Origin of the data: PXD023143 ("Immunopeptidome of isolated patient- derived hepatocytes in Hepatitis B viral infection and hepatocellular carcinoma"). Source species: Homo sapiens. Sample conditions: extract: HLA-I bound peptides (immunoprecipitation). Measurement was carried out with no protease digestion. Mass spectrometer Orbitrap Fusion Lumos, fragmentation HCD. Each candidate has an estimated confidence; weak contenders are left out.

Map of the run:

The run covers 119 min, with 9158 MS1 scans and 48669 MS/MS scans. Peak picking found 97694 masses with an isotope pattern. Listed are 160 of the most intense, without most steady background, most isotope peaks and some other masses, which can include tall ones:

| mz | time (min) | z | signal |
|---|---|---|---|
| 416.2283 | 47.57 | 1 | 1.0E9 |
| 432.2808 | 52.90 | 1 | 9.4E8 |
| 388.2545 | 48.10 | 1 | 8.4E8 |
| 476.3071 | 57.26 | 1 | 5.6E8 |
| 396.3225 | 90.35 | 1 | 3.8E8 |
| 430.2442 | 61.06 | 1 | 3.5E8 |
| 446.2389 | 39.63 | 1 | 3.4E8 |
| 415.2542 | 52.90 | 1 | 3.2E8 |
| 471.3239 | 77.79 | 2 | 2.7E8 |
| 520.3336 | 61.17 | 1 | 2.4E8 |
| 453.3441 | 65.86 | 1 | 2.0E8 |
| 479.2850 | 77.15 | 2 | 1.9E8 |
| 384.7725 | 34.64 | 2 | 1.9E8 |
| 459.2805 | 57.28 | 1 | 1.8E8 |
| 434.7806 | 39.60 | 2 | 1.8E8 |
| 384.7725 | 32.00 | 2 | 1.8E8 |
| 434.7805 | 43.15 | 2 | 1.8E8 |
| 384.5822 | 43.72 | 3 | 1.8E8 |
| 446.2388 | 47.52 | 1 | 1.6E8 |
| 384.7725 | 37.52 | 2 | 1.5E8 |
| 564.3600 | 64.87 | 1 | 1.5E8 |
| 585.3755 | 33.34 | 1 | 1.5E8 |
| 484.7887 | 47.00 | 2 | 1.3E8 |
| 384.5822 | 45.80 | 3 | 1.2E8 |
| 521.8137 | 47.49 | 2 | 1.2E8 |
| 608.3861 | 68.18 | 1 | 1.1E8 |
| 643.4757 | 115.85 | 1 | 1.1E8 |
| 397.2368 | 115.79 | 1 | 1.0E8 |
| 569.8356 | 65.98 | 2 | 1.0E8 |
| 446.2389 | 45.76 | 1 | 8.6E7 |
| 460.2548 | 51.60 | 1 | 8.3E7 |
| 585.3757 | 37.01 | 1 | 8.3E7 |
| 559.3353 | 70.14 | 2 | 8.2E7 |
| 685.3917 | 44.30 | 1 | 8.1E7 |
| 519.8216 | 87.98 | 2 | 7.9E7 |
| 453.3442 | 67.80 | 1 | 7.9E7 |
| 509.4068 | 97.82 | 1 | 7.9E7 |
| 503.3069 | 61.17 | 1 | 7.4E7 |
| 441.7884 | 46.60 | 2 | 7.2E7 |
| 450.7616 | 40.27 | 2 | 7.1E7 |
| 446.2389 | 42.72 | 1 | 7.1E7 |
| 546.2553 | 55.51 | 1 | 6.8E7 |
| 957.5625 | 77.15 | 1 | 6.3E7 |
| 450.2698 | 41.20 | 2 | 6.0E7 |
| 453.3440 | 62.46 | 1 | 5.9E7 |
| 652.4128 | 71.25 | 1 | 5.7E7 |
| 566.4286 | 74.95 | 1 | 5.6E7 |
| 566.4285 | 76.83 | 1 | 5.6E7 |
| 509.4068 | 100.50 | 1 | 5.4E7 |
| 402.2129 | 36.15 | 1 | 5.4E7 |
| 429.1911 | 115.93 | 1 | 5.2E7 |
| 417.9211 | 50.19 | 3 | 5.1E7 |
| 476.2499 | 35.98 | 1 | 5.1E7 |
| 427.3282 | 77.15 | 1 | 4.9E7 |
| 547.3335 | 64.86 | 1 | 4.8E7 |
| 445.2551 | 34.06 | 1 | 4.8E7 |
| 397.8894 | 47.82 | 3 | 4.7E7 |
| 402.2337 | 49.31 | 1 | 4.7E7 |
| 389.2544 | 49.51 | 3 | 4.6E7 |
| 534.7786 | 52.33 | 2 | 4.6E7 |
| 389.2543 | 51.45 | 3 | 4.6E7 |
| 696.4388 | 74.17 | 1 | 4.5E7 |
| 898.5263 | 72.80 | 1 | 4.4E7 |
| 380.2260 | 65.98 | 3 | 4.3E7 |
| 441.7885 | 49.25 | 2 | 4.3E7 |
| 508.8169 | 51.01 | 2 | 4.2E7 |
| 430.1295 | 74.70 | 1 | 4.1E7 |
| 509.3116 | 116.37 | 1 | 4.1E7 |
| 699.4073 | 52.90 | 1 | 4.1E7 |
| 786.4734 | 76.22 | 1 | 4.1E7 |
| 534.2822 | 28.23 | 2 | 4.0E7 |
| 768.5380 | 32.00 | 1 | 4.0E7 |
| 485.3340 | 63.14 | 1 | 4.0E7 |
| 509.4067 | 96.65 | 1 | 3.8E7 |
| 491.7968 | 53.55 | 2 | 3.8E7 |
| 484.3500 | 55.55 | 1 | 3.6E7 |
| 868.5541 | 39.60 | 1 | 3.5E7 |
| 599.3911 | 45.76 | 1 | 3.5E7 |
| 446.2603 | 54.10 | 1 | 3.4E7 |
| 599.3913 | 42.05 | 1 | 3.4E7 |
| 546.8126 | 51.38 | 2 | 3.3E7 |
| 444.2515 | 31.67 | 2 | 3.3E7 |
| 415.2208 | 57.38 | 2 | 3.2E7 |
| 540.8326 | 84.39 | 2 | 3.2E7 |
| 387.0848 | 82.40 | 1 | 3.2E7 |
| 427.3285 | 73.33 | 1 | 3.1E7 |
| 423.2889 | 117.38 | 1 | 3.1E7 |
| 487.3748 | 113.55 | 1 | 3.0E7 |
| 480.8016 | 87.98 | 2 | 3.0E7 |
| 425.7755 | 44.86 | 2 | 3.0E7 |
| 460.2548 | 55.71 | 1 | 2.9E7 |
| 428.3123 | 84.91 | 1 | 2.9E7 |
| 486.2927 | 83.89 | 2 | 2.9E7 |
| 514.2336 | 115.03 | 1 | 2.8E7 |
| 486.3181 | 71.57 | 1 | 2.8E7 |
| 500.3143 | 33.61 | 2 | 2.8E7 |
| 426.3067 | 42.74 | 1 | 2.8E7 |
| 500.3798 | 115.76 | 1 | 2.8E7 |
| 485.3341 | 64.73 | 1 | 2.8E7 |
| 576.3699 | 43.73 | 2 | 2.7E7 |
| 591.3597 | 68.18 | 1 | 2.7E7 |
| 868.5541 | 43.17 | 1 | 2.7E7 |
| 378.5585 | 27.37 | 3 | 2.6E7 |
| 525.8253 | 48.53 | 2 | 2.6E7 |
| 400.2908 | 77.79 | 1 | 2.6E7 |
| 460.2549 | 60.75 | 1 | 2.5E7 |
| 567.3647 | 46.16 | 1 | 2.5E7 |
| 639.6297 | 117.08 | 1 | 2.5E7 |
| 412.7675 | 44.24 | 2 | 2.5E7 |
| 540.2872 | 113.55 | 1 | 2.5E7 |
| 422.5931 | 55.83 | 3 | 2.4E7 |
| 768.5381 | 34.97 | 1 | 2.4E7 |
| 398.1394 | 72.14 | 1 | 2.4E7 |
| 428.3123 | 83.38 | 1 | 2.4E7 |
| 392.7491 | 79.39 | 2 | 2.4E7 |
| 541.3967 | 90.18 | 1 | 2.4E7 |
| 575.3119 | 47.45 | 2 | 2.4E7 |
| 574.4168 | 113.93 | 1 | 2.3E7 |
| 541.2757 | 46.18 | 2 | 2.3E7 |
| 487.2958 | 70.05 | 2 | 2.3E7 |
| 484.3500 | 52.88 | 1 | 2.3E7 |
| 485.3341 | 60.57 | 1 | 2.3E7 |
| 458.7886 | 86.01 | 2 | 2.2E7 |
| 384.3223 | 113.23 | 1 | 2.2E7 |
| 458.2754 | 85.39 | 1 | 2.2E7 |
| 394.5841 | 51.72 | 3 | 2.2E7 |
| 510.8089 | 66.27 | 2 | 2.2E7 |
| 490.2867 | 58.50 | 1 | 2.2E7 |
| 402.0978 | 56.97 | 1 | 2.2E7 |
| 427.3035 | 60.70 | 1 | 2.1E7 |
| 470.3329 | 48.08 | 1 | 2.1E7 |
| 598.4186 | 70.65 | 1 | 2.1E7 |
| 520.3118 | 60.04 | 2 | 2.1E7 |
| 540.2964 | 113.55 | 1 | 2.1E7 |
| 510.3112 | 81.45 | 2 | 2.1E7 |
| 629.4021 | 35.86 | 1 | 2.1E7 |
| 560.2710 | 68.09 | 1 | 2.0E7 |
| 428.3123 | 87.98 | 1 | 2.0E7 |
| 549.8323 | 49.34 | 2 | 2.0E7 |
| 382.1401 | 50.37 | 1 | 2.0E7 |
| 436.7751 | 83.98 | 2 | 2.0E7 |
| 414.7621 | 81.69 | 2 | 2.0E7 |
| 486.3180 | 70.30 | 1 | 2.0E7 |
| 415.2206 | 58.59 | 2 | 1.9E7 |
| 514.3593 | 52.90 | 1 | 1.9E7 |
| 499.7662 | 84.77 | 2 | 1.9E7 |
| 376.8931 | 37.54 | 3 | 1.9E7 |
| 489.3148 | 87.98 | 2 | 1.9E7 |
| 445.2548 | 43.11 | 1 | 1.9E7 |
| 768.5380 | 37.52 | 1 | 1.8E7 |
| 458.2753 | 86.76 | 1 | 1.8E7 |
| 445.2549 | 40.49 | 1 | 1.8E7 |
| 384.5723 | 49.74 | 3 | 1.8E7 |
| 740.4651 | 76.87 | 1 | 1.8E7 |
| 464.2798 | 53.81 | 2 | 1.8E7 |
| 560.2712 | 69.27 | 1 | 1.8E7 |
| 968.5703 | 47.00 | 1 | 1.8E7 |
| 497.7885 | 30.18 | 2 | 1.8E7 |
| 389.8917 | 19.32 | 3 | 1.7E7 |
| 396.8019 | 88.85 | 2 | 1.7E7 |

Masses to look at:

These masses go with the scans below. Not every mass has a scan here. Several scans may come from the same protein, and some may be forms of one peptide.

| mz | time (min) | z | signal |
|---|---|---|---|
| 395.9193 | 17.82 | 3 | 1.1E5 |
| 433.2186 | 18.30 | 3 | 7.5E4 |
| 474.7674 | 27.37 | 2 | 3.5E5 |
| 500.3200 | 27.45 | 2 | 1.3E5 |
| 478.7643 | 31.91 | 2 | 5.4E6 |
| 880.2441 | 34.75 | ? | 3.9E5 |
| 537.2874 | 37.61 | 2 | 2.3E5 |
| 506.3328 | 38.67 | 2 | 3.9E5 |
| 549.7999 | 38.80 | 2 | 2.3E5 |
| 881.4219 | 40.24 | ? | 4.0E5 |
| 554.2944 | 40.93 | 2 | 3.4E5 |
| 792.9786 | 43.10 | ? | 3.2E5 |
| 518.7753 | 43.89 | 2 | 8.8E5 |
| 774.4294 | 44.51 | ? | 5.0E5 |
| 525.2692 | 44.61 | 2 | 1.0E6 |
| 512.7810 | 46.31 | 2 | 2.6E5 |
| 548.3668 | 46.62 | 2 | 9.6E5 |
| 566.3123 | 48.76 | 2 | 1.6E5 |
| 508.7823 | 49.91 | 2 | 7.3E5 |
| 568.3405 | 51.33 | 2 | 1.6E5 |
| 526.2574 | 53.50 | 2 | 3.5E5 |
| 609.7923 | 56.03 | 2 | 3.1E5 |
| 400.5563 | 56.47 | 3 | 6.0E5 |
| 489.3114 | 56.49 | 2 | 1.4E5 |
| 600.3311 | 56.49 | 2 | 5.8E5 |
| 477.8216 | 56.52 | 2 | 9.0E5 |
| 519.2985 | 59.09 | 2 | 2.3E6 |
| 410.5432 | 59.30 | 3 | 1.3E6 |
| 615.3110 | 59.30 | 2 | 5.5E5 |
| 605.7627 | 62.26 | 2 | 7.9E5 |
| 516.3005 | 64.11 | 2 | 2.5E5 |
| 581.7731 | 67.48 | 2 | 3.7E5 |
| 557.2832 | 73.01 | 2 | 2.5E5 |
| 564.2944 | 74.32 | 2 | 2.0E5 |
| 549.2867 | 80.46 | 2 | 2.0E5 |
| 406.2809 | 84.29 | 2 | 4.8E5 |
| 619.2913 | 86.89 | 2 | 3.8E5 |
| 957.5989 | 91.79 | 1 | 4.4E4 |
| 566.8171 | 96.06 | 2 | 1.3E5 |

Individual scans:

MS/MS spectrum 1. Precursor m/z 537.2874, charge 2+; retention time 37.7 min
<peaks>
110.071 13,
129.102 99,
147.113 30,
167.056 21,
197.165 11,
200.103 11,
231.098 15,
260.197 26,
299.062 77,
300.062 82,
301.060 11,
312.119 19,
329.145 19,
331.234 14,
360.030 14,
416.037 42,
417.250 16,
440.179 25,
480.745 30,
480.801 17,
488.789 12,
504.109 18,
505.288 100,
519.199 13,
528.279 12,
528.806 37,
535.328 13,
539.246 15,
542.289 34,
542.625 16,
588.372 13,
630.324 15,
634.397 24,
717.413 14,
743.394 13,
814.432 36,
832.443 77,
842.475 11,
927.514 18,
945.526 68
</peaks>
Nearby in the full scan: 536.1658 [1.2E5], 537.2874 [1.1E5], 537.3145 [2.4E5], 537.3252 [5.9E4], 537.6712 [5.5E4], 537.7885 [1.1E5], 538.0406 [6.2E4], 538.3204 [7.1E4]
Peptide: [Gln->pyro-Glu]-QEAQVM[Oxidation]KKL
Probability: 99%
Labelled peaks: 505.29 precursor-CH4SO++; 260.20 y2+; 440.18 b4+; 634.40 y5+; 312.12 b3+; 417.25 y7++; 539.25 b5+; 535.33 y4+; 528.28 precursor-H2O++

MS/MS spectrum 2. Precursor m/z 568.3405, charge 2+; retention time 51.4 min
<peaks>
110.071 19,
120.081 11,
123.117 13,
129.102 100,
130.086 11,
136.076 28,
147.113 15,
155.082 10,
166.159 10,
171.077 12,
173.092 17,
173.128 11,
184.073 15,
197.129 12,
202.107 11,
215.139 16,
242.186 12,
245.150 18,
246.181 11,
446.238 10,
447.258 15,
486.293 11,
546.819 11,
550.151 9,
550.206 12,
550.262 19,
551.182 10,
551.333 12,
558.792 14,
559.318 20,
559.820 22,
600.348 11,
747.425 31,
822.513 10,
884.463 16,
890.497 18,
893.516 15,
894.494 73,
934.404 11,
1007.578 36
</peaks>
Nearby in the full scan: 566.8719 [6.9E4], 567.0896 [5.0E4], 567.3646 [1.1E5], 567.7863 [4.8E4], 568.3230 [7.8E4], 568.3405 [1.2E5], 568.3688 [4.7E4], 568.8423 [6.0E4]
Peptide: KLFGETTLVK
Probability: 99%
Labelled peaks: 129.10 y1-H2O+; 894.49 y8+; 1007.58 y9+; 747.43 y7+; 559.82 precursor-NH3++; 890.50 b8+; 147.11 y1+; 242.19 b2+; 120.08 immonium F; 130.09 y1-NH3+; 246.18 y2+

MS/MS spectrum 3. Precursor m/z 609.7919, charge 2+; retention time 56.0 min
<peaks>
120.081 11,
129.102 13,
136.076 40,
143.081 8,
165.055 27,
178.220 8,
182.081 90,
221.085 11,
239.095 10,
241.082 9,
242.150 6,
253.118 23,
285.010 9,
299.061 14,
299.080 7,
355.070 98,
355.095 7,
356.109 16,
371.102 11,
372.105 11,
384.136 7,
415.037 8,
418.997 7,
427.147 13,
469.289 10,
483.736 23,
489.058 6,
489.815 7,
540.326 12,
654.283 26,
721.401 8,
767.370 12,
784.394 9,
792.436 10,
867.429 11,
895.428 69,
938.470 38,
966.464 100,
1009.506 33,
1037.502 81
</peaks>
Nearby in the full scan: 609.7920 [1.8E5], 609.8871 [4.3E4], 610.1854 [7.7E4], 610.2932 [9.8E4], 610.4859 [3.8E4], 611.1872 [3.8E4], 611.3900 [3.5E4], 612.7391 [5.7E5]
Peptide: [Gln->pyro-Glu]-QEDAARLQAAY
Probability: 99%
Labelled peaks: 966.46 b9+; 182.08 y1+; 1037.50 b10+; 895.43 b8+; 136.08 immonium Y; 938.47 a9+; 1009.51 a10+; 654.28 b6+; 483.74 b9++; 253.12 y2+; 356.11 b3+; 427.15 b4+; 767.37 b7+; 867.43 a8+; 792.44 y7+; 469.29 int(ARLQ); 241.08 b2+; 143.08 int(AA); 721.40 y6+; 242.15 int(LQ)

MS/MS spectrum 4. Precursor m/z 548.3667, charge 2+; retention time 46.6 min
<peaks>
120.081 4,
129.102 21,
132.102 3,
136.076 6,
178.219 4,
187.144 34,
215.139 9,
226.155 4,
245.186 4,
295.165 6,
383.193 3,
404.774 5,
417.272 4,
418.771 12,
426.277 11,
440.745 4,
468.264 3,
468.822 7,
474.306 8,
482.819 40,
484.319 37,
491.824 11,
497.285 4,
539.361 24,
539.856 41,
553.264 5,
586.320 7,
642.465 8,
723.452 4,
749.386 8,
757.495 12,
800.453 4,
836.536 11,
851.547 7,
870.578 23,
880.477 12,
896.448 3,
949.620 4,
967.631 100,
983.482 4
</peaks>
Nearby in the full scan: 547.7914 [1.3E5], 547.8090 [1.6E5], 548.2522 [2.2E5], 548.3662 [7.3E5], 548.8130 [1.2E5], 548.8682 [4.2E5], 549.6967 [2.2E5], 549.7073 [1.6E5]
Peptide: KPLDRKLIL
Probability: 98%
Labelled peaks: 967.63 y8+; 539.86 precursor-NH3++; 482.82 b8++; 484.32 y8++; 539.36 precursor-H2O++; 870.58 y7+; 757.50 y6+; 426.28 b7++; 474.31 b8-NH3++; 642.47 y5+; 851.55 b7+; 226.16 b2+; 417.27 b7-H2O++; 245.19 y2+; 723.45 int(PLDRKL); 949.62 y8-H2O+; 132.10 y1+

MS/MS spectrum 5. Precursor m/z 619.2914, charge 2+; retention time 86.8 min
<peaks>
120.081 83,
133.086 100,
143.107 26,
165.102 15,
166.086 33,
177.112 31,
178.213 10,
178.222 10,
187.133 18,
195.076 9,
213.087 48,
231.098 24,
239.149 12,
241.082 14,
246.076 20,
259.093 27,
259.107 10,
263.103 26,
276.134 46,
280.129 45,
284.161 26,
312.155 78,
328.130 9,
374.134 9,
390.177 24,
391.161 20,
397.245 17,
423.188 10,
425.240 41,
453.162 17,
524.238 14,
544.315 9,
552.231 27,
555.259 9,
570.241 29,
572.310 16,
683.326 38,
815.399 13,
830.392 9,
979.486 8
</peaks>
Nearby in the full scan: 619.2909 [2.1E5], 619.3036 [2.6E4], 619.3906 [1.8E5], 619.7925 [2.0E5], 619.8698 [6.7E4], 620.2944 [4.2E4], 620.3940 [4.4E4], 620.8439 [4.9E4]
Peptide: EEPDVIFQNF
Probability: 99%
Labelled peaks: 120.08 immonium F; 312.16 int(PDV); 280.13 y2+; 425.24 int(PDVI); 683.33 b6+; 166.09 y1+; 570.24 b5+; 552.23 b5-H2O+; 259.09 b2+; 263.10 y2-NH3+; 231.10 a2+; 390.18 y3-H2O+; 391.16 y3-NH3+; 453.16 b4-H2O+; 572.31 int(PDVIF); 241.08 b2-H2O+; 555.26 y4+; 830.39 b7+; 979.49 y8+

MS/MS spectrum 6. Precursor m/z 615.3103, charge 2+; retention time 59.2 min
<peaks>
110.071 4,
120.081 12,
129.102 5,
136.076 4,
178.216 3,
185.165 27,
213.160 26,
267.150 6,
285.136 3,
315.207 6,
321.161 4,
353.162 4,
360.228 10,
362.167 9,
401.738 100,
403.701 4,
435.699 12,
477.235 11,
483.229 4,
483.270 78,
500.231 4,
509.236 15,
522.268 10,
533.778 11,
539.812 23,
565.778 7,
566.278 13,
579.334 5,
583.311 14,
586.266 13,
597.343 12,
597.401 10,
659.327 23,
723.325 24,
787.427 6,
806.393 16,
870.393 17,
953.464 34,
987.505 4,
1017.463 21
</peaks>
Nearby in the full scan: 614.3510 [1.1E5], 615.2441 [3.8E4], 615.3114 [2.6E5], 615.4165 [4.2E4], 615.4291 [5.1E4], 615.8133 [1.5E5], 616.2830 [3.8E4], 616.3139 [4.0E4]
Peptide: VLFFHTM[Oxidation]RY
Probability: 99%
Labelled peaks: 953.46 y7-CH4SO+; 185.17 a2+; 213.16 b2+; 723.33 y5+; 659.33 y5-CH4SO+; 1017.46 y7+; 870.39 y6+; 806.39 y6-CH4SO+; 509.24 y7++; 583.31 precursor-CH4SO++; 586.27 y4+; 120.08 immonium F; 435.70 y6++; 477.24 y7-CH4SO++; 533.78 y8-CH4SO++; 360.23 b3+; 522.27 y4-CH4SO+; 362.17 y5++; 565.78 y8++; 403.70 y6-CH4SO++; 500.23 y7-H2O++; 110.07 immonium H; 353.16 y5-H2O++; 136.08 immonium Y

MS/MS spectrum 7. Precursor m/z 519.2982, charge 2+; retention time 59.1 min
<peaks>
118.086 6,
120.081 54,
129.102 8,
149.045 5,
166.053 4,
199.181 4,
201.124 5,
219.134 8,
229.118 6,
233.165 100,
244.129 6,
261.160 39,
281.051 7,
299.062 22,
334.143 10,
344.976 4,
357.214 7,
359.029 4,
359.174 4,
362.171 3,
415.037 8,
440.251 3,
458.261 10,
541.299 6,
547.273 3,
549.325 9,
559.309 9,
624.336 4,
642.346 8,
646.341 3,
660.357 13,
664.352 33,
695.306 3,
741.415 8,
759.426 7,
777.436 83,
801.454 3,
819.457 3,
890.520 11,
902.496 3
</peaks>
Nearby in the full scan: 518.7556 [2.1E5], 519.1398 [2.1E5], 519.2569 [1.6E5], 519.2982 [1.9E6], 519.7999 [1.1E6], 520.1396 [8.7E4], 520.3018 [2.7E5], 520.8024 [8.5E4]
Peptide: FLIDKTTTV
Probability: 99%
Labelled peaks: 233.17 a2+; 777.44 y7+; 120.08 immonium F; 261.16 b2+; 664.35 y6+; 890.52 y8+; 458.26 int(IDKT); 549.33 y5+; 219.13 y2+; 357.21 int(IDK); 759.43 y7-H2O+; 244.13 int(DK); 229.12 int(ID); 118.09 y1+; 201.12 y2-H2O+; 819.46 b7+; 801.45 b7-H2O+; 902.50 b8-H2O+; 646.34 y6-H2O+

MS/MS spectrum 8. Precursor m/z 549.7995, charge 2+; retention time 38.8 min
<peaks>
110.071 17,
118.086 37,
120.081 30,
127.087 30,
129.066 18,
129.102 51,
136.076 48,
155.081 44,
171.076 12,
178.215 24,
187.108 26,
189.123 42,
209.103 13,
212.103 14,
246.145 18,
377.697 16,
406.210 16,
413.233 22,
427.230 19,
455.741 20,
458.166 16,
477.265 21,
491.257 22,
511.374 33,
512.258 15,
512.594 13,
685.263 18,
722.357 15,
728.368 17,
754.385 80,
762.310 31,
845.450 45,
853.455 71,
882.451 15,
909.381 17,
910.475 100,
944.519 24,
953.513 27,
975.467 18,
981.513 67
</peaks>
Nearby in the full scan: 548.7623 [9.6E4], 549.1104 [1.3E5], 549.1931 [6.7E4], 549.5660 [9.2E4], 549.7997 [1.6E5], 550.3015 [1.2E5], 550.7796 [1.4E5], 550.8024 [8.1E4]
Peptide: GPVGRTGEVGAV
Probability: 99%
Labelled peaks: 910.48 b10+; 754.39 b8+; 853.46 b9+; 981.51 b11+; 845.45 y9+; 155.08 b2+; 189.12 y2+; 118.09 y1+; 127.09 a2+; 953.51 a11+; 944.52 y10+; 491.26 b11++; 455.74 b10++; 427.23 b9++; 129.07 int(GA); 246.15 y3+; 377.70 b8++

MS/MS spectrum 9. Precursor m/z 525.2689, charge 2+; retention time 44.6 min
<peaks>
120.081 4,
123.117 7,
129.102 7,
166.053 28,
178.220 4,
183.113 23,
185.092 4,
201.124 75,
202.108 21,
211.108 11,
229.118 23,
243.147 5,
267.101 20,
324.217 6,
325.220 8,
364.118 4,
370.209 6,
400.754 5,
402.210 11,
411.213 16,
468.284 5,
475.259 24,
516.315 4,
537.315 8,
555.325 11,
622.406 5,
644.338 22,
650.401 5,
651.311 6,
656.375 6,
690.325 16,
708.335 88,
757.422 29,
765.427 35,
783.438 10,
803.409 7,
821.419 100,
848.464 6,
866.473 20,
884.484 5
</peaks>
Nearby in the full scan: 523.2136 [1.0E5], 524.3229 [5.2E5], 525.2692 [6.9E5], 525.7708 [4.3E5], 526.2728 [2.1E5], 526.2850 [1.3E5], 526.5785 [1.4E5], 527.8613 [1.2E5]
Peptide: EVIGRLDTM[Oxidation]
Probability: 99%
Labelled peaks: 821.42 y7+; 708.34 y6+; 201.12 a2+; 765.43 b7-H2O+; 757.42 y7-CH4SO+; 166.05 y1+; 229.12 b2+; 644.34 y6-CH4SO+; 866.47 b8-H2O+; 267.10 y2+; 411.21 y7++; 690.33 y6-H2O+; 402.21 y7-H2O++; 555.33 b5+; 211.11 b2-H2O+; 783.44 b7+; 537.32 b5-H2O+; 803.41 y7-H2O+; 651.31 y5+; 650.40 b6-H2O+; 884.48 b8+; 364.12 y3-H2O+

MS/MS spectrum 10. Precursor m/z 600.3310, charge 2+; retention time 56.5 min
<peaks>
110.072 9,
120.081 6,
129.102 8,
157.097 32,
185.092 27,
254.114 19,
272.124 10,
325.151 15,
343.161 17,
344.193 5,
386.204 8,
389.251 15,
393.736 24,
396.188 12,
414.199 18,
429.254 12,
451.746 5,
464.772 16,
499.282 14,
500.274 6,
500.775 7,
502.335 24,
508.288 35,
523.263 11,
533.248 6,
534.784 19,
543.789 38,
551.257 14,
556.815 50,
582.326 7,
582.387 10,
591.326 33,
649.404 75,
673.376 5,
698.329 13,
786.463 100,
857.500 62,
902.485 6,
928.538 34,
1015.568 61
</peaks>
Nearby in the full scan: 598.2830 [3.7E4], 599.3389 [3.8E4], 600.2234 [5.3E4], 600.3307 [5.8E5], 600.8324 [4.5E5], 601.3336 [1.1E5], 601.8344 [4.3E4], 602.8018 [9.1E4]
Peptide: SPSAAHFITRL
Probability: 99%
Labelled peaks: 786.46 y6+; 649.40 y5+; 857.50 y7+; 1015.57 y9+; 556.82 y10++; 508.29 y9++; 928.54 y8+; 591.33 precursor-H2O++; 157.10 a2+; 185.09 b2+; 393.74 y6++; 502.34 y4+; 254.11 b3-H2O+; 534.78 b10++; 414.20 b5+; 343.16 b4+; 464.77 y8++; 325.15 b4-H2O+; 389.25 y3+; 499.28 y9-H2O++; 551.26 b6+; 698.33 b7+; 396.19 b5-H2O+; 429.25 y7++; 523.26 a6+; 272.12 b3+; 110.07 immonium H; 386.20 a5+; 120.08 immonium F; 533.25 b6-H2O+

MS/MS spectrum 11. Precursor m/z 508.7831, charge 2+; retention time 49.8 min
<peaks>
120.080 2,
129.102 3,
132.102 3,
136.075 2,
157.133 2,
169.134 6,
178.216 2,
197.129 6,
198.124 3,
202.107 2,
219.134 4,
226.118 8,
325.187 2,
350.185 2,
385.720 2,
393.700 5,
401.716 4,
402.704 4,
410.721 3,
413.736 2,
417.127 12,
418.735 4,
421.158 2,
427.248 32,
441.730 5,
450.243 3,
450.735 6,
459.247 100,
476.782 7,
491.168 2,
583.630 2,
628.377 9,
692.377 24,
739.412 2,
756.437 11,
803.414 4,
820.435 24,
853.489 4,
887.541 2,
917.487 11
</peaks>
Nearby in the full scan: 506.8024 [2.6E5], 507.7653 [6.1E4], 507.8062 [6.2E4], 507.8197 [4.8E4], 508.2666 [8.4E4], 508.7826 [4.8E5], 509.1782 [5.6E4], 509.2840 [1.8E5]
Peptide: VPQGM[Oxidation]RISL
Probability: 99%
Labelled peaks: 459.25 y8++; 427.25 y8-CH4SO++; 692.38 y6+; 820.44 y7+; 917.49 y8+; 756.44 y7-CH4SO+; 628.38 y6-CH4SO+; 226.12 int(PQ); 476.78 precursor-CH4SO++; 169.13 a2+; 197.13 b2+; 450.74 y8-NH3++; 853.49 y8-CH4SO+; 401.72 y7-H2O++; 803.41 y7-NH3+; 219.13 y2+; 450.24 y8-H2O++; 132.10 y1+; 198.12 int(PQ-CO); 410.72 y7++; 325.19 b3+

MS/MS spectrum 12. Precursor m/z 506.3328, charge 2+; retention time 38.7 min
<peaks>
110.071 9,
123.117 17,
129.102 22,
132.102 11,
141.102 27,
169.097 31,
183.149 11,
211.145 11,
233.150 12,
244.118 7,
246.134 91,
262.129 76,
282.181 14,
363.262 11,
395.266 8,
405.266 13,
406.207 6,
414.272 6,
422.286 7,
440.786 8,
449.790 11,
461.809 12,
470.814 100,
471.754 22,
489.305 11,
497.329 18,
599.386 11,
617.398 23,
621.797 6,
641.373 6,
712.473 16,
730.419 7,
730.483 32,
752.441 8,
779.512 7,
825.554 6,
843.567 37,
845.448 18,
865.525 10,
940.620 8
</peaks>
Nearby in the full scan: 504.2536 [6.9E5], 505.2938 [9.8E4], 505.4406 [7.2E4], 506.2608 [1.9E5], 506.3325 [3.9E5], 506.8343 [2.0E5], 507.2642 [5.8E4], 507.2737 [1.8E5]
Peptide: APLLKKQTL
Probability: 99%
Labelled peaks: 470.81 y8++; 843.57 y7+; 730.48 y6+; 169.10 b2+; 141.10 a2+; 617.40 y5+; 497.33 precursor-H2O++; 712.47 y6-H2O+; 282.18 b3+; 233.15 y2+; 461.81 y8-H2O++; 183.15 int(PL-CO); 489.31 y4+; 132.10 y1+; 599.39 y5-H2O+; 211.15 int(PL); 940.62 y8+; 440.79 b8++; 395.27 b4+; 422.29 y7++; 779.51 b7+; 825.55 y7-H2O+

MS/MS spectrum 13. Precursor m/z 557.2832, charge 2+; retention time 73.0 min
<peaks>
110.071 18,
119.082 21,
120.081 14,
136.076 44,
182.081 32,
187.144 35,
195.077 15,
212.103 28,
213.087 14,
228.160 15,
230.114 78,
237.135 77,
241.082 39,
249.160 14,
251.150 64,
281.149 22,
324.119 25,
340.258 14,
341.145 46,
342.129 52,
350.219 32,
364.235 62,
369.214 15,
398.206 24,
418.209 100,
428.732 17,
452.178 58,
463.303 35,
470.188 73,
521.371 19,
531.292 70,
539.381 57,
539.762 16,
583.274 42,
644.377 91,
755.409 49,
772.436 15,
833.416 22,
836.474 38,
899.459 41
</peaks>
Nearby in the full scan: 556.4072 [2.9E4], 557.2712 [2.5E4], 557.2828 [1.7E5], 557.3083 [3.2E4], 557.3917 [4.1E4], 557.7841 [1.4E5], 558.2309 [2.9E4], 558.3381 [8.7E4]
Peptide: [Gln->pyro-Glu]-QETQLIHVY
Probability: 99%
Labelled peaks: 418.21 y3+; 644.38 y5+; 230.11 int(TQ); 237.14 int(HV); 470.19 b4+; 531.29 y4+; 251.15 int(IH); 364.24 int(LIH); 452.18 b4-H2O+; 342.13 b3+; 755.41 y6-NH3+; 136.08 immonium Y; 583.27 b5+; 241.08 b2+; 463.30 int(LIHV); 350.22 int(IHV); 182.08 y1+; 212.10 int(TQ-H2O); 324.12 b3-H2O+; 281.15 y2+; 833.42 b7+; 110.07 immonium H; 428.73 y7-NH3++; 772.44 y6+; 213.09 a2+

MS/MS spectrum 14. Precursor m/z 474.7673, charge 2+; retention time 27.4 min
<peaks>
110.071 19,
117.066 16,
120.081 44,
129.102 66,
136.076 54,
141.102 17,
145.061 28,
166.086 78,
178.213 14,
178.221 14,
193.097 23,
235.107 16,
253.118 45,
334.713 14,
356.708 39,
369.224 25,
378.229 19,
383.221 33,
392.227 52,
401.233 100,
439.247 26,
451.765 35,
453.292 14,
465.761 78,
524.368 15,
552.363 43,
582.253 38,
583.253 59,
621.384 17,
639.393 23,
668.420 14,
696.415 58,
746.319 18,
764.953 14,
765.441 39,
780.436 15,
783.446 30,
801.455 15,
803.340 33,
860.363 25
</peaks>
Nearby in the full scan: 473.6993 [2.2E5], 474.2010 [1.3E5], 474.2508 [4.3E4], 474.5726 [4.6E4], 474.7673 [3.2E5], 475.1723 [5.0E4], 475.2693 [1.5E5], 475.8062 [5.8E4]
Peptide: APRKVSGSF
Probability: 99%
Labelled peaks: 166.09 y1+; 465.76 precursor-H2O++; 696.42 b7+; 392.23 b8++; 253.12 y2+; 120.08 immonium F; 552.36 b5+; 765.44 b8-H2O+; 383.22 b8-H2O++; 783.45 b8+; 145.06 int(SG); 439.25 y8++; 639.39 b6+; 141.10 a2+; 621.38 b6-H2O+; 235.11 y2-H2O+; 117.07 int(SG-CO); 780.44 y7+; 524.37 a5+; 453.29 b4+; 668.42 a7+

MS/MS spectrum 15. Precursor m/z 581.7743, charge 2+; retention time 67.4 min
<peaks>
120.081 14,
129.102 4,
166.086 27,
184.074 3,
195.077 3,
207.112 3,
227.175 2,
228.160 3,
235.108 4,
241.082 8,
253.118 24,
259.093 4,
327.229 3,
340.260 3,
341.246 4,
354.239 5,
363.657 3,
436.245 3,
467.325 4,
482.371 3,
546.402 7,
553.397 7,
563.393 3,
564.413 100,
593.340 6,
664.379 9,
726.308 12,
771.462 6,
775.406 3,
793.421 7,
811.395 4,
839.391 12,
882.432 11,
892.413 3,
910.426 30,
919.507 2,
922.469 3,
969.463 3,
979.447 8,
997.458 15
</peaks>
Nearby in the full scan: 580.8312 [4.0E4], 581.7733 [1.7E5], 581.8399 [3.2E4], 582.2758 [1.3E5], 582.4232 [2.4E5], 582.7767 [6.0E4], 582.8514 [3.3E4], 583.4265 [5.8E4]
Peptide: [Gln->pyro-Glu]-QEEEARLASF
Probability: 99%
Labelled peaks: 910.43 b8+; 166.09 y1+; 253.12 y2+; 997.46 b9+; 120.08 immonium F; 839.39 b7+; 726.31 b6+; 882.43 a8+; 664.38 y6+; 241.08 b2+; 979.45 b9-H2O+; 793.42 y7+; 593.34 y5+; 811.40 a7+; 235.11 y2-H2O+; 259.09 int(EE); 363.66 b6++; 969.46 a9+; 775.41 y7-H2O+; 892.41 b8-H2O+; 922.47 y8+

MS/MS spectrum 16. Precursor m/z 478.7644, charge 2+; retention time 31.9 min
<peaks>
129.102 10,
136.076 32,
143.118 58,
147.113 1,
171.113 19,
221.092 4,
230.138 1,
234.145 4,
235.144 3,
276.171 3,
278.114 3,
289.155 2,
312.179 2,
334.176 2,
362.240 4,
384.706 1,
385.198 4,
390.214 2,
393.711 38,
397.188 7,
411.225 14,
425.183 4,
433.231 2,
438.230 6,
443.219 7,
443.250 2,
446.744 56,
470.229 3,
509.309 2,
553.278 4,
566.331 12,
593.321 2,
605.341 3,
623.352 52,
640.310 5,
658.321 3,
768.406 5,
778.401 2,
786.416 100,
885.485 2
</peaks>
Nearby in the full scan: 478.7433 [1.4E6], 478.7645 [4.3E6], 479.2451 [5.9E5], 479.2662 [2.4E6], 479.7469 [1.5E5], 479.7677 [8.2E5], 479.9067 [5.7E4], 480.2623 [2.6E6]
Peptide: AVYGGFKSK
Probability: 99%
Labelled peaks: 786.42 y7+; 143.12 a2+; 623.35 y6+; 393.71 y7++; 136.08 immonium Y; 171.11 b2+; 566.33 y5+; 129.10 y1-H2O+; 768.41 y7-H2O+; 362.24 y3+; 425.18 int(YGGF); 221.09 int(YG); 385.20 y7-NH3++; 234.15 y2+; 605.34 y6-H2O+; 278.11 int(YGG); 276.17 int(FK); 509.31 y4+; 443.25 y8++; 390.21 int(GGFK); 885.49 y8+; 312.18 y6++; 334.18 b3+; 384.71 y7-H2O++; 147.11 y1+

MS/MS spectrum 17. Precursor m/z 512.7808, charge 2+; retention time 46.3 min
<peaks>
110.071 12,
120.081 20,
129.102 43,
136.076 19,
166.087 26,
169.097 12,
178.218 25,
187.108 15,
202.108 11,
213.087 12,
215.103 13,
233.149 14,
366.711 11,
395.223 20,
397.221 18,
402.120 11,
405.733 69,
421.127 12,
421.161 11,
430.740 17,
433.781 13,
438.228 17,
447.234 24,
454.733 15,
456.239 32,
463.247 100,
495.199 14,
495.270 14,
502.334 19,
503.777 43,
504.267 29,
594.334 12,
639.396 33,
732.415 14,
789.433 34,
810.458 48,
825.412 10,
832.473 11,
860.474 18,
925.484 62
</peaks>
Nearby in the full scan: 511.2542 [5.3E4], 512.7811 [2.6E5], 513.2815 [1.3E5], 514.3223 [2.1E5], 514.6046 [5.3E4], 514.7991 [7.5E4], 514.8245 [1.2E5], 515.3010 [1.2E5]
Peptide: VDGNHRLTL
Probability: 99%
Labelled peaks: 463.25 y8++; 405.73 y7++; 925.48 y8+; 810.46 y7+; 503.78 precursor-H2O++; 639.40 y5+; 504.27 precursor-NH3++; 447.23 b8++; 502.33 y4+; 397.22 y7-NH3++; 438.23 b8-H2O++; 187.11 a2+; 454.73 y8-NH3++; 233.15 y2+; 215.10 b2+; 110.07 immonium H

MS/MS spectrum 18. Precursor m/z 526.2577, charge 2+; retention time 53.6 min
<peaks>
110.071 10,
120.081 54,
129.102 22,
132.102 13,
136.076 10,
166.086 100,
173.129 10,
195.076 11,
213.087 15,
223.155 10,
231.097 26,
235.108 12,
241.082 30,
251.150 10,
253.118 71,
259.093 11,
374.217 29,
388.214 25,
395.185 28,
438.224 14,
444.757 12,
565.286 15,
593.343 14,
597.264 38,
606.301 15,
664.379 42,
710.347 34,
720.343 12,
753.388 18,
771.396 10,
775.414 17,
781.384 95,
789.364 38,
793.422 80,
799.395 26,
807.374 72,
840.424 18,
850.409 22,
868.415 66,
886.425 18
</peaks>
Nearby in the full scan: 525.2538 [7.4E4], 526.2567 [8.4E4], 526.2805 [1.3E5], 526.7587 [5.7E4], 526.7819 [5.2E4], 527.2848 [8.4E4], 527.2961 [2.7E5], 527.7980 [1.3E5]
Relative to scan 15, the neutral mass is about 111.03 Da lighter. Shared peaks include scan 15's y1+, y2+, y5+, y6+ and y7+. Shifted by that mass: that scan's b8+ to 799.40 (b7+ here), b9+ to 886.43 (b8+ here).
Peptide: EEEARLASF
Probability: 99%
Labelled peaks: 166.09 y1+; 781.38 b7-H2O+; 793.42 y7+; 253.12 y2+; 868.42 b8-H2O+; 120.08 immonium F; 664.38 y6+; 597.26 b5-H2O+; 710.35 b6-H2O+; 241.08 b2-H2O+; 799.40 b7+; 231.10 a2+; 886.43 b8+; 775.41 y7-H2O+; 593.34 y5+; 235.11 y2-H2O+; 259.09 b2+; 771.40 a7+

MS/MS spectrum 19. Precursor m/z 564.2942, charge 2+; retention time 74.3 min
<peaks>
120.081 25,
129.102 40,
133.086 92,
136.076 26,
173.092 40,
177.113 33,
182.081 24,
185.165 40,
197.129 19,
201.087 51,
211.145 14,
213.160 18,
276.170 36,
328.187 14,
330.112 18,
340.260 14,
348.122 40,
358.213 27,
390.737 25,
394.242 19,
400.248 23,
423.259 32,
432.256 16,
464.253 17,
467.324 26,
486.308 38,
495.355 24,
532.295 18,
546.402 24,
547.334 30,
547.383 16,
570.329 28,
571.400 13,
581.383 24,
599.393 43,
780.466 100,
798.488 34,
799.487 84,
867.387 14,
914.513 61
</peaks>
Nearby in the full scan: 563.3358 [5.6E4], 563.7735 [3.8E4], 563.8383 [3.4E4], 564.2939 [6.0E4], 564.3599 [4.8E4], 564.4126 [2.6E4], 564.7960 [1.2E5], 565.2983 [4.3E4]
Peptide: AEM[Oxidation]PLFKLY
Probability: 99%
Labelled peaks: 780.47 y6+; 201.09 b2+; 599.39 int(PLFKL); 173.09 a2+; 348.12 b3+; 486.31 int(PLFK); 423.26 y3+; 570.33 y4+; 358.21 int(PLF); 136.08 immonium Y; 390.74 y6++; 120.08 immonium F; 182.08 y1+; 330.11 b3-H2O+; 532.30 precursor-CH4SO++; 464.25 y7++; 432.26 y7-CH4SO++

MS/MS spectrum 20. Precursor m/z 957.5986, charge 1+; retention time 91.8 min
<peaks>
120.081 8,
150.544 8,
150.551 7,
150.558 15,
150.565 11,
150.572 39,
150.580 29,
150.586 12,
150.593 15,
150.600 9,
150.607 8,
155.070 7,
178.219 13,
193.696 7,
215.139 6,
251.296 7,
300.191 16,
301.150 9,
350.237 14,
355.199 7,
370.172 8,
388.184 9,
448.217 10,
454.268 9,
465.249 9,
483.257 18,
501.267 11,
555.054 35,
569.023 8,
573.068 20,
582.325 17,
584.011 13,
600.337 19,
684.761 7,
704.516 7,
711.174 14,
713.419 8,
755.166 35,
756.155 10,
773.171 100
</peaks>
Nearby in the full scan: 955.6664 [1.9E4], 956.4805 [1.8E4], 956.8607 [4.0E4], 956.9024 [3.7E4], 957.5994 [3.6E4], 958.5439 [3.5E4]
Peptide: TAQSLVIIL
Probability: 80%
Other contenders: LTGTQVLLL (confidence 10%)
Another sequence also explains some of the peaks.
Labelled peaks, assuming the first: 600.34 b6+; 483.26 b5-H2O+; 582.33 b6-H2O+; 501.27 b5+; 388.18 b4+; 301.15 b3+; 713.42 b7+; 370.17 b4-H2O+

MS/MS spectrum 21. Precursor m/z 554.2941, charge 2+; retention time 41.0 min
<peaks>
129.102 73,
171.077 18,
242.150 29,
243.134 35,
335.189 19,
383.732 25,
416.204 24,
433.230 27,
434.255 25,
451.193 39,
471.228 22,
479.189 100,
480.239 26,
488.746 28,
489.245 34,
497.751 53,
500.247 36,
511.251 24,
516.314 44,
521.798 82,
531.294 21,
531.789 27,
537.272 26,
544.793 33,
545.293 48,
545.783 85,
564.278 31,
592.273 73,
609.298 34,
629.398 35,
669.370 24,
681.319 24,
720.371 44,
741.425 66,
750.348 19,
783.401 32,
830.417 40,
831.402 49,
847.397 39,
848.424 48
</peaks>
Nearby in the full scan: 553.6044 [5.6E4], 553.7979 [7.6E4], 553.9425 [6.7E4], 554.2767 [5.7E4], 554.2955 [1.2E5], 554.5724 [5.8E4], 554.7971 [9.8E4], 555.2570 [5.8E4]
Peptide: [Gln->pyro-Glu]-QETHLKQQL
Probability: 99%
Labelled peaks: 479.19 b4+; 545.78 precursor-NH3++; 592.27 b5+; 831.40 b7-NH3+; 545.29 precursor-H2O++; 848.42 b7+; 720.37 b6+; 516.31 y4+; 830.42 b7-H2O+; 451.19 a4+; 629.40 y5+; 243.13 y2-NH3+; 489.25 b8++ iso1; 564.28 a5+; 242.15 y2-H2O+; 488.75 b8++; 383.73 y6++; 434.26 y7++; 416.20 b7-NH3++

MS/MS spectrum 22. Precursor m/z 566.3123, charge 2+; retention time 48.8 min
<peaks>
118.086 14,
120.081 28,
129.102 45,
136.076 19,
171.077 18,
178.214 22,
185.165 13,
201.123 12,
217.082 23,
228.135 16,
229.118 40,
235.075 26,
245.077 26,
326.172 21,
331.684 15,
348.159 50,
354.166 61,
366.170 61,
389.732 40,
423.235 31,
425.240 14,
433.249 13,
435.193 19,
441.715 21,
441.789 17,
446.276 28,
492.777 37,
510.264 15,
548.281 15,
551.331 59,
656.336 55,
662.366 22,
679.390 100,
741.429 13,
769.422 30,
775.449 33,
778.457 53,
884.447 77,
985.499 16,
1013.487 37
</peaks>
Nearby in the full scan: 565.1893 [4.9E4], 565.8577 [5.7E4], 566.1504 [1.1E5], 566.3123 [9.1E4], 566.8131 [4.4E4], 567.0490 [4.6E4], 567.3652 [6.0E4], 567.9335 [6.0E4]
Peptide: [Gln->pyro-Glu]-QEIVQKRTF
Probability: 99%
Labelled peaks: 679.39 y5+; 354.17 b3+; 551.33 y4+; 778.46 y6+; 389.73 y6++; 423.24 y3+; 446.28 y7++; 120.08 immonium F; 662.37 y5-NH3+; 326.17 a3+; 331.68 y5-NH3++; 433.25 b7++

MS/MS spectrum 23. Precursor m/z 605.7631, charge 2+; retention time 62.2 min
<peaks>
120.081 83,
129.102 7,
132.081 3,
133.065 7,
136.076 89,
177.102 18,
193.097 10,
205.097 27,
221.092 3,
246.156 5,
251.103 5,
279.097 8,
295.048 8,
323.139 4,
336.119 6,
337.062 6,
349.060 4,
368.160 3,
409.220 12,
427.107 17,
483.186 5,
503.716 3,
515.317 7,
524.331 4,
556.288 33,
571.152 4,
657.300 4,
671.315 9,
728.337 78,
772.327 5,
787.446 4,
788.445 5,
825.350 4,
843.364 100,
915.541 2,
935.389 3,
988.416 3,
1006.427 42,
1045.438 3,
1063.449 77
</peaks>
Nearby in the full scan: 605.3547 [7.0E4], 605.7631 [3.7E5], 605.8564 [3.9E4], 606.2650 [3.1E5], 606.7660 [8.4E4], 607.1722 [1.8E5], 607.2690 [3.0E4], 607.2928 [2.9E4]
Peptide: FGYDGDFYRA
Probability: 99%
Labelled peaks: 843.36 y7+; 136.08 immonium Y; 120.08 immonium F; 728.34 y6+; 1063.45 y9+; 1006.43 y8+; 556.29 y4+; 205.10 b2+; 177.10 a2+; 409.22 y3+; 193.10 int(GY-CO); 671.32 y5+; 279.10 int(YD); 336.12 int(GYD); 251.10 int(YD-CO); 483.19 b4+; 246.16 y2+; 825.35 y7-H2O+; 988.42 y8-H2O+; 1045.44 y9-H2O+; 368.16 b3+; 221.09 int(GY); 503.72 y8++

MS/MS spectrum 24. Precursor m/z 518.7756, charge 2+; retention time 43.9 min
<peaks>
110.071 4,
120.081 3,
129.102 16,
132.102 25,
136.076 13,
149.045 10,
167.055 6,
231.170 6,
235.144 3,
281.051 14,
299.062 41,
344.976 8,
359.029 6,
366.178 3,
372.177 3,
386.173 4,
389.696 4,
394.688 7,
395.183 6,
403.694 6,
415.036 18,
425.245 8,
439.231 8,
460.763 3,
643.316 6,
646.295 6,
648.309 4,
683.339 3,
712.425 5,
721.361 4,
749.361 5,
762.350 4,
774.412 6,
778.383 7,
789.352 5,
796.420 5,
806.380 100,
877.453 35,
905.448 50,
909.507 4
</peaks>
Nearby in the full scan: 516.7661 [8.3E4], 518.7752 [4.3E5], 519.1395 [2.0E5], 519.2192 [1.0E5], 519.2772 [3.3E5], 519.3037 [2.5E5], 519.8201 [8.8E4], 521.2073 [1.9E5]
Peptide: YVRDNTGVL
Probability: 99%
Labelled peaks: 806.38 b7+; 905.45 b8+; 877.45 a8+; 132.10 y1+; 136.08 immonium Y; 394.69 b7-H2O++; 778.38 a7+; 774.41 y7+; 395.18 b7-NH3++; 231.17 y2+; 403.69 b7++; 789.35 b7-NH3+; 749.36 b6+; 648.31 b5+; 721.36 a6+; 235.14 a2+; 366.18 b6-H2O++
Likely also present: KLIEEVHAV [z=2] - 683.34 y6+; 712.43 b6+; 796.42 y7+; 909.51 y8+

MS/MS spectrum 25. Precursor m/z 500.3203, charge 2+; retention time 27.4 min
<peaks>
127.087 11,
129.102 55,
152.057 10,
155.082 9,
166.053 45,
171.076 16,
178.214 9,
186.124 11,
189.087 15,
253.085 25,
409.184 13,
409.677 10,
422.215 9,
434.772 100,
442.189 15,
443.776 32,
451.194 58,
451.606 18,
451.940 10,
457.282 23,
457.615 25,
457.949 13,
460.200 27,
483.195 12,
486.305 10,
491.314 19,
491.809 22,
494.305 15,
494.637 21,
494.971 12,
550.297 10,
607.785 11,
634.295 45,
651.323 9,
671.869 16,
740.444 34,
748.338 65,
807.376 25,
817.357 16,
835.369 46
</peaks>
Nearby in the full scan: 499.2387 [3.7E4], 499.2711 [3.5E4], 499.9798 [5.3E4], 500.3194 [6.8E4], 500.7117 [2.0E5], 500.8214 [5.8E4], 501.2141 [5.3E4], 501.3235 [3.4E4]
Peptide: unidentified

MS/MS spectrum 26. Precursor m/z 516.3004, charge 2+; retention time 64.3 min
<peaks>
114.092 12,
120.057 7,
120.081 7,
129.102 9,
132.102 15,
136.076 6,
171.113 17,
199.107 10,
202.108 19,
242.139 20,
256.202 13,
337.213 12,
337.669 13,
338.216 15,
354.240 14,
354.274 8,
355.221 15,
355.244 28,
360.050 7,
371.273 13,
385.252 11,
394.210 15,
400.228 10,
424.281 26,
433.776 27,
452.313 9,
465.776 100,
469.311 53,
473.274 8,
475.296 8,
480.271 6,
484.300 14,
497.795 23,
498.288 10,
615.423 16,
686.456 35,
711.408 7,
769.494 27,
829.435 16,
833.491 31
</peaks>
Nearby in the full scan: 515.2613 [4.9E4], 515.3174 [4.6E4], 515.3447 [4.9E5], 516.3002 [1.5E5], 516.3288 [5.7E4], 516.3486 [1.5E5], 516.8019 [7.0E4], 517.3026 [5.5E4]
Peptide: TPM[Oxidation]ATRLLL
Probability: 99%
Labelled peaks: 465.78 y8++; 686.46 y6+; 833.49 y7+; 769.49 y7-CH4SO+; 433.78 y8-CH4SO++; 171.11 a2+; 615.42 y5+; 394.21 b7++; 132.10 y1+; 484.30 precursor-CH4SO++; 337.67 b6++; 114.09 y1-H2O+; 199.11 b2+

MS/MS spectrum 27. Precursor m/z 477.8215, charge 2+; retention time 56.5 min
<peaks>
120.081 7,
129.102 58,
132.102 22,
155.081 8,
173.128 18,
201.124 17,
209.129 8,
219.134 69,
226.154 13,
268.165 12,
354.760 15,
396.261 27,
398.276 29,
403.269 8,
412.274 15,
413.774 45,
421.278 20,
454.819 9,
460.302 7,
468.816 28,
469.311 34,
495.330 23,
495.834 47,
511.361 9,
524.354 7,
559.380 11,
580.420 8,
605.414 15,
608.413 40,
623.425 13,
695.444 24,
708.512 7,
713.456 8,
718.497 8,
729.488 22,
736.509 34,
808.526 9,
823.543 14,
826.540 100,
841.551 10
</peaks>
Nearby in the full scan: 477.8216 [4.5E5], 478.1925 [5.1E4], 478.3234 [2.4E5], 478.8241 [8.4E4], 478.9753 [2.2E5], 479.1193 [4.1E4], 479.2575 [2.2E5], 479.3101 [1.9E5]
Peptide: KPGLKVLSI
Probability: 99%
Labelled peaks: 826.54 y8+; 219.13 y2+; 413.77 y8++; 608.41 int(PGLKVL); 469.31 precursor-NH3++; 736.51 b7+; 398.28 int(GLKV); 468.82 precursor-H2O++; 396.26 b4+; 495.33 int(PGLKV); 729.49 y7+; 132.10 y1+; 201.12 y2-H2O+; 605.41 b6-H2O+; 412.27 b8++; 823.54 b8+; 623.43 b6+; 226.15 b2+; 268.17 int(PGL); 559.38 y5+; 808.53 y8-H2O+; 209.13 b2-NH3+; 155.08 int(PG); 403.27 b8-H2O++; 718.50 b7-H2O+; 524.35 b5+; 708.51 a7+

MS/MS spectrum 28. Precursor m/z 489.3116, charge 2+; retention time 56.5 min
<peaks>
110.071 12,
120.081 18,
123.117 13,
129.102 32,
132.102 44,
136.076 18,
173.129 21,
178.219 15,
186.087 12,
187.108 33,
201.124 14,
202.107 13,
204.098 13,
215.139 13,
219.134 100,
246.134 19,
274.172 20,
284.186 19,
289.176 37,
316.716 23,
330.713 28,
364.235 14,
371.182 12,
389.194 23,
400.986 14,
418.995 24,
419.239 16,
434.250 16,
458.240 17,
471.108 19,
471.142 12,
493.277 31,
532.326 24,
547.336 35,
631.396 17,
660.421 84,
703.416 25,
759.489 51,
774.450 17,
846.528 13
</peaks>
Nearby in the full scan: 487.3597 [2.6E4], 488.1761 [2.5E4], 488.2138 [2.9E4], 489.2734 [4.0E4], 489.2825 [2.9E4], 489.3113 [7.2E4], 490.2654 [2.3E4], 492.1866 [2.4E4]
Peptide: KPAHLIVSL
Probability: 99%
Labelled peaks: 219.13 y2+; 660.42 b6+; 759.49 b7+; 132.10 y1+; 547.34 b5+; 187.11 int(VS); 330.71 b6++; 532.33 int(PAHLI); 274.17 b5++; 631.40 int(PAHLIV); 434.25 b4+; 419.24 int(PAHL); 201.12 y2-H2O+; 846.53 b8+; 110.07 immonium H
Likely also present: HLIEPLANA [z=2] - 204.10 y2+; 364.24 b3+; 493.28 b4+; 703.42 b6+; 774.45 b7+

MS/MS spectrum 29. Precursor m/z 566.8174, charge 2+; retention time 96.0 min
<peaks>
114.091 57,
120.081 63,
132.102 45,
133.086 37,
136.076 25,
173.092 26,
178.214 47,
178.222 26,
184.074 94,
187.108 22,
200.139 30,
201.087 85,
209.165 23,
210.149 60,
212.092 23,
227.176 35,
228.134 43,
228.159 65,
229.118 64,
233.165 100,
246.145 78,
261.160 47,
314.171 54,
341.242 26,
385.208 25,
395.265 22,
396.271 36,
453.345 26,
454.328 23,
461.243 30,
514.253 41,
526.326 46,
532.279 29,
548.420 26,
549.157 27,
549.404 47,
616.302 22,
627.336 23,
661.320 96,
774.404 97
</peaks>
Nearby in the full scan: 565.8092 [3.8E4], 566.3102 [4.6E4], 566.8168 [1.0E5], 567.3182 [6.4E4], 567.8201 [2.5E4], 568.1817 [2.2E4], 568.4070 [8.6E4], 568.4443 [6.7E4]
Peptide: FLAEAELLNL
Probability: 99%
Labelled peaks: 233.17 a2+; 774.40 b7+; 661.32 b6+; 246.15 y2+; 229.12 y2-NH3+; 120.08 immonium F; 114.09 y1-H2O+; 314.17 int(LAE); 261.16 b2+; 132.10 y1+; 228.13 y2-H2O+; 461.24 b4+; 532.28 b5+; 385.21 int(LAEA)

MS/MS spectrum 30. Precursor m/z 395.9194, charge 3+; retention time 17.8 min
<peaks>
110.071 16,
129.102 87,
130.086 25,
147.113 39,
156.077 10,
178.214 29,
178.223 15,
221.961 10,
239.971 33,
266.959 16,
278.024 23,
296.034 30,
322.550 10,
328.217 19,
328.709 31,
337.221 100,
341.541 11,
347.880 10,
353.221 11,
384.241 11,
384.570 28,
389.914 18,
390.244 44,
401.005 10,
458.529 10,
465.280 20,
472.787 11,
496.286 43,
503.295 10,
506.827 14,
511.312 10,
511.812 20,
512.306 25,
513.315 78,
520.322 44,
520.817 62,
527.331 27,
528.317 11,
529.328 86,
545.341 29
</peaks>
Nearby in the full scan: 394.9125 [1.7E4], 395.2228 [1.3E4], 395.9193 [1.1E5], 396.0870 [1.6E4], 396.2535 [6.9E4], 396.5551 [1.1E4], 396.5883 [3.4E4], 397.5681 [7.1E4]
Peptide: KLRDKRLEK
Probability: 99%
Labelled peaks: 337.22 y5++; 129.10 y1-H2O+; 529.33 y8++; 513.32 b4+; 520.82 y8-NH3++; 520.32 b8++; 390.24 precursor-NH3+++; 496.29 b4-NH3+; 147.11 y1+; 328.71 y5-NH3++; 545.34 y4+; 527.33 y4-H2O+; 130.09 y1-NH3+; 511.81 b8-NH3++; 328.22 y5-H2O++; 389.91 precursor-H2O+++; 353.22 y8+++; 528.32 y4-NH3+; 472.79 y7++

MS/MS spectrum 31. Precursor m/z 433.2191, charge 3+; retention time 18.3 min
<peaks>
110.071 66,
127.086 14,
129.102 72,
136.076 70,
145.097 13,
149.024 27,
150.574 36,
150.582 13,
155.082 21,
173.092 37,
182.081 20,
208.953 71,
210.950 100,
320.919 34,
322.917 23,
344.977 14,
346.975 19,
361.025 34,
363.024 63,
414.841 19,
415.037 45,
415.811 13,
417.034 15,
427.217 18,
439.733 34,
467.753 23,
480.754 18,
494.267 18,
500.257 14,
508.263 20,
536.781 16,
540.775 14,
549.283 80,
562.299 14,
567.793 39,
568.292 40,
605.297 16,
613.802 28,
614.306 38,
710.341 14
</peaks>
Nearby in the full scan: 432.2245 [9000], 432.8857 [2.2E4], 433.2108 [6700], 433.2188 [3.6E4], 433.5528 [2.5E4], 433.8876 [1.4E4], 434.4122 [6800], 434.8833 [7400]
Peptide: AEHREVRHTY
Probability: 99%
Labelled peaks: 549.28 y8++; 136.08 immonium Y; 110.07 immonium H; 614.31 y9++ iso1; 173.09 a2+; 439.73 b7++; 613.80 y9++; 508.26 b8++; 182.08 y1+; 427.22 precursor-H2O+++; 480.75 y7++; 605.30 y9-NH3++; 540.78 y8-NH3++

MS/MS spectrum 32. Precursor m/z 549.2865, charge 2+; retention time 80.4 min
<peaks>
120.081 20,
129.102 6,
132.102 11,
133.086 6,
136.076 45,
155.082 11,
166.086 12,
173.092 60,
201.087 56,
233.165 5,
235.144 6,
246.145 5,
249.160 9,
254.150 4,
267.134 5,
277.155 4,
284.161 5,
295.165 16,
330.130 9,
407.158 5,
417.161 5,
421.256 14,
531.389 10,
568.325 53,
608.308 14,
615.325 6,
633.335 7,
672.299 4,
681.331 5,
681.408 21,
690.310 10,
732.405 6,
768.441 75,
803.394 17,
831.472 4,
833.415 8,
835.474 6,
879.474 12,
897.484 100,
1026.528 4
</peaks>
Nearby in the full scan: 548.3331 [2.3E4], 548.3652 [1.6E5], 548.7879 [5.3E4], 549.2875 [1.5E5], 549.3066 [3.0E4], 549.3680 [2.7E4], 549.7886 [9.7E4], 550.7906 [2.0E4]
Peptide: AEESLFRVF
Probability: 99%
Labelled peaks: 897.48 y7+; 768.44 y6+; 173.09 a2+; 201.09 b2+; 568.33 y4+; 681.41 y5+; 120.08 immonium F; 421.26 y3+; 879.47 y7-H2O+; 166.09 y1+; 330.13 b3+; 833.42 b7+; 417.16 b4+; 1026.53 y8+

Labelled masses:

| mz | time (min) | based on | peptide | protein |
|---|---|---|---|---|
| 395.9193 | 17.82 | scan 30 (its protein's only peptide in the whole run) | KLRDKRLEK | LRRC47 (rests on one peptide) |
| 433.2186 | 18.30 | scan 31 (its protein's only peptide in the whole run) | AEHREVRHTY | MIGA1 (rests on one peptide) |
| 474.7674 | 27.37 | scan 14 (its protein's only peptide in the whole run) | APRKVSGSF | MICALL2 (rests on one peptide) |
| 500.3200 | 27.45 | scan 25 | unlabelled | - |
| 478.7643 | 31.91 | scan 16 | AVYGGFKSK | ADH1B |
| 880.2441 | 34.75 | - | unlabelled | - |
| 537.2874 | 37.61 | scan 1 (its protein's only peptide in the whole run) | [Gln->pyro-Glu]-QEAQVM[Oxidation]KKL | SRC (rests on one peptide) |
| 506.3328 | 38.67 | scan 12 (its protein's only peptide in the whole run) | APLLKKQTL | ERCC5 (rests on one peptide) |
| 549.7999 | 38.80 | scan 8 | GPVGRTGEVGAV | COL1A2 |
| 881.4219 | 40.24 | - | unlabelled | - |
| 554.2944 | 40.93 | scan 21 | [Gln->pyro-Glu]-QETHLKQQL | TXLNA |
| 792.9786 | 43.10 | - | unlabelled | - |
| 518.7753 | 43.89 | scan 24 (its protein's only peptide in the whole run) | YVRDNTGVL | CTC1 (rests on one peptide) |
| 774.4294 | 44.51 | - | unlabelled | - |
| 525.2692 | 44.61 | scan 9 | EVIGRLDTM[Oxidation] | ADH1B (or a close relative) |
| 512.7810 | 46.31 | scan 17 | VDGNHRLTL | SPTBN1 (or a close relative) |
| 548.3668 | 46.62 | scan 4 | KPLDRKLIL | TKT |
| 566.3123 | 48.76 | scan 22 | [Gln->pyro-Glu]-QEIVQKRTF | SYNE1 |
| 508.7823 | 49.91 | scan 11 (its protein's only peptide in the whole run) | VPQGM[Oxidation]RISL | VSIG4 (rests on one peptide) |
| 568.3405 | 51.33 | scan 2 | KLFGETTLVK | KNTC1 |
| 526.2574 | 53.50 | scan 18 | EEEARLASF | NAIP |
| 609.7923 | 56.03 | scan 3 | [Gln->pyro-Glu]-QEDAARLQAAY | SPTBN1 |
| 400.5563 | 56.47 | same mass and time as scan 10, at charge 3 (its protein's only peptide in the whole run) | SPSAAHFITRL | NPEPL1 (rests on one peptide) |
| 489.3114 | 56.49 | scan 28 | KPAHLIVSL | KNTC1 |
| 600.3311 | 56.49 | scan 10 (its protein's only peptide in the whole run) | SPSAAHFITRL | NPEPL1 (rests on one peptide) |
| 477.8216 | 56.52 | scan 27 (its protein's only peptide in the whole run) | KPGLKVLSI | CD14 (rests on one peptide) |
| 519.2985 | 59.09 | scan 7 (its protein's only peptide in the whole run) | FLIDKTTTV | SERPINA7 (rests on one peptide) |
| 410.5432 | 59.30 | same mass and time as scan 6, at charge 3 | VLFFHTM[Oxidation]RY | TKT |
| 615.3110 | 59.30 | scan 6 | VLFFHTM[Oxidation]RY | TKT |
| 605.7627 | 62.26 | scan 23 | FGYDGDFYRA | COL1A2 |
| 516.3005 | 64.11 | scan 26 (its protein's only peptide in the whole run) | TPM[Oxidation]ATRLLL | NUP133 (rests on one peptide) |
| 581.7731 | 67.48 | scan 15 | [Gln->pyro-Glu]-QEEEARLASF | NAIP |
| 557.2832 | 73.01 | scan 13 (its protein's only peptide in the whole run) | [Gln->pyro-Glu]-QETQLIHVY | SNX8 (rests on one peptide) |
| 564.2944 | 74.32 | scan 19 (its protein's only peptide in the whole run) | AEM[Oxidation]PLFKLY | GPR108 (rests on one peptide) |
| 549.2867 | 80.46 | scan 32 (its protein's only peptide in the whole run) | AEESLFRVF | EZH1 (rests on one peptide) |
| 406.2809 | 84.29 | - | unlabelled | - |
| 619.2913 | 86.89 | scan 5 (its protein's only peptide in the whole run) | EEPDVIFQNF | TRAFD1 (rests on one peptide) |
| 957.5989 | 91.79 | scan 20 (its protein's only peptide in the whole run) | TAQSLVIIL (uncertain) | TMED6, if the peptide is right (rests on one peptide) |
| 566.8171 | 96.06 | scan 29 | FLAEAELLNL | TKT |

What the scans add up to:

- Scans 2 and 28: 2 peptides of Kinetochore-associated protein 1 (KNTC1, P50748). These scans cover residues 1298-1307 and 1768-1776 of its 2209 residues.
- Scans 3 and 17: 2 peptides of Spectrin beta chain, non-erythrocytic 1 (SPTBN1, Q01082). These scans cover residues 139-147 and 1864-1874 of its 2364 residues. 1 of the peptides could also come from a close relative.
- Scans 4, 6 and 29: 3 peptides of Transketolase (TKT, P29401). These scans cover residues 50-58, 91-100 and 538-546 of its 623 residues.
- Scans 8 and 23: 2 peptides of Collagen alpha-2(I) chain (COL1A2, P08123). These scans cover residues 826-837 and 1110-1119 of its 1366 residues.
- Scans 9 and 16: 2 peptides of All-trans-retinol dehydrogenase [NAD(+)] ADH1B (ADH1B, P00325). These scans cover residues 268-276 and 318-326 of its 375 residues. 1 of the peptides could also come from a close relative.
- Scans 15 and 18: 2 peptides of Baculoviral IAP repeat-containing protein 1 (NAIP, Q13075). These scans cover residues 157-166 of its 1403 residues.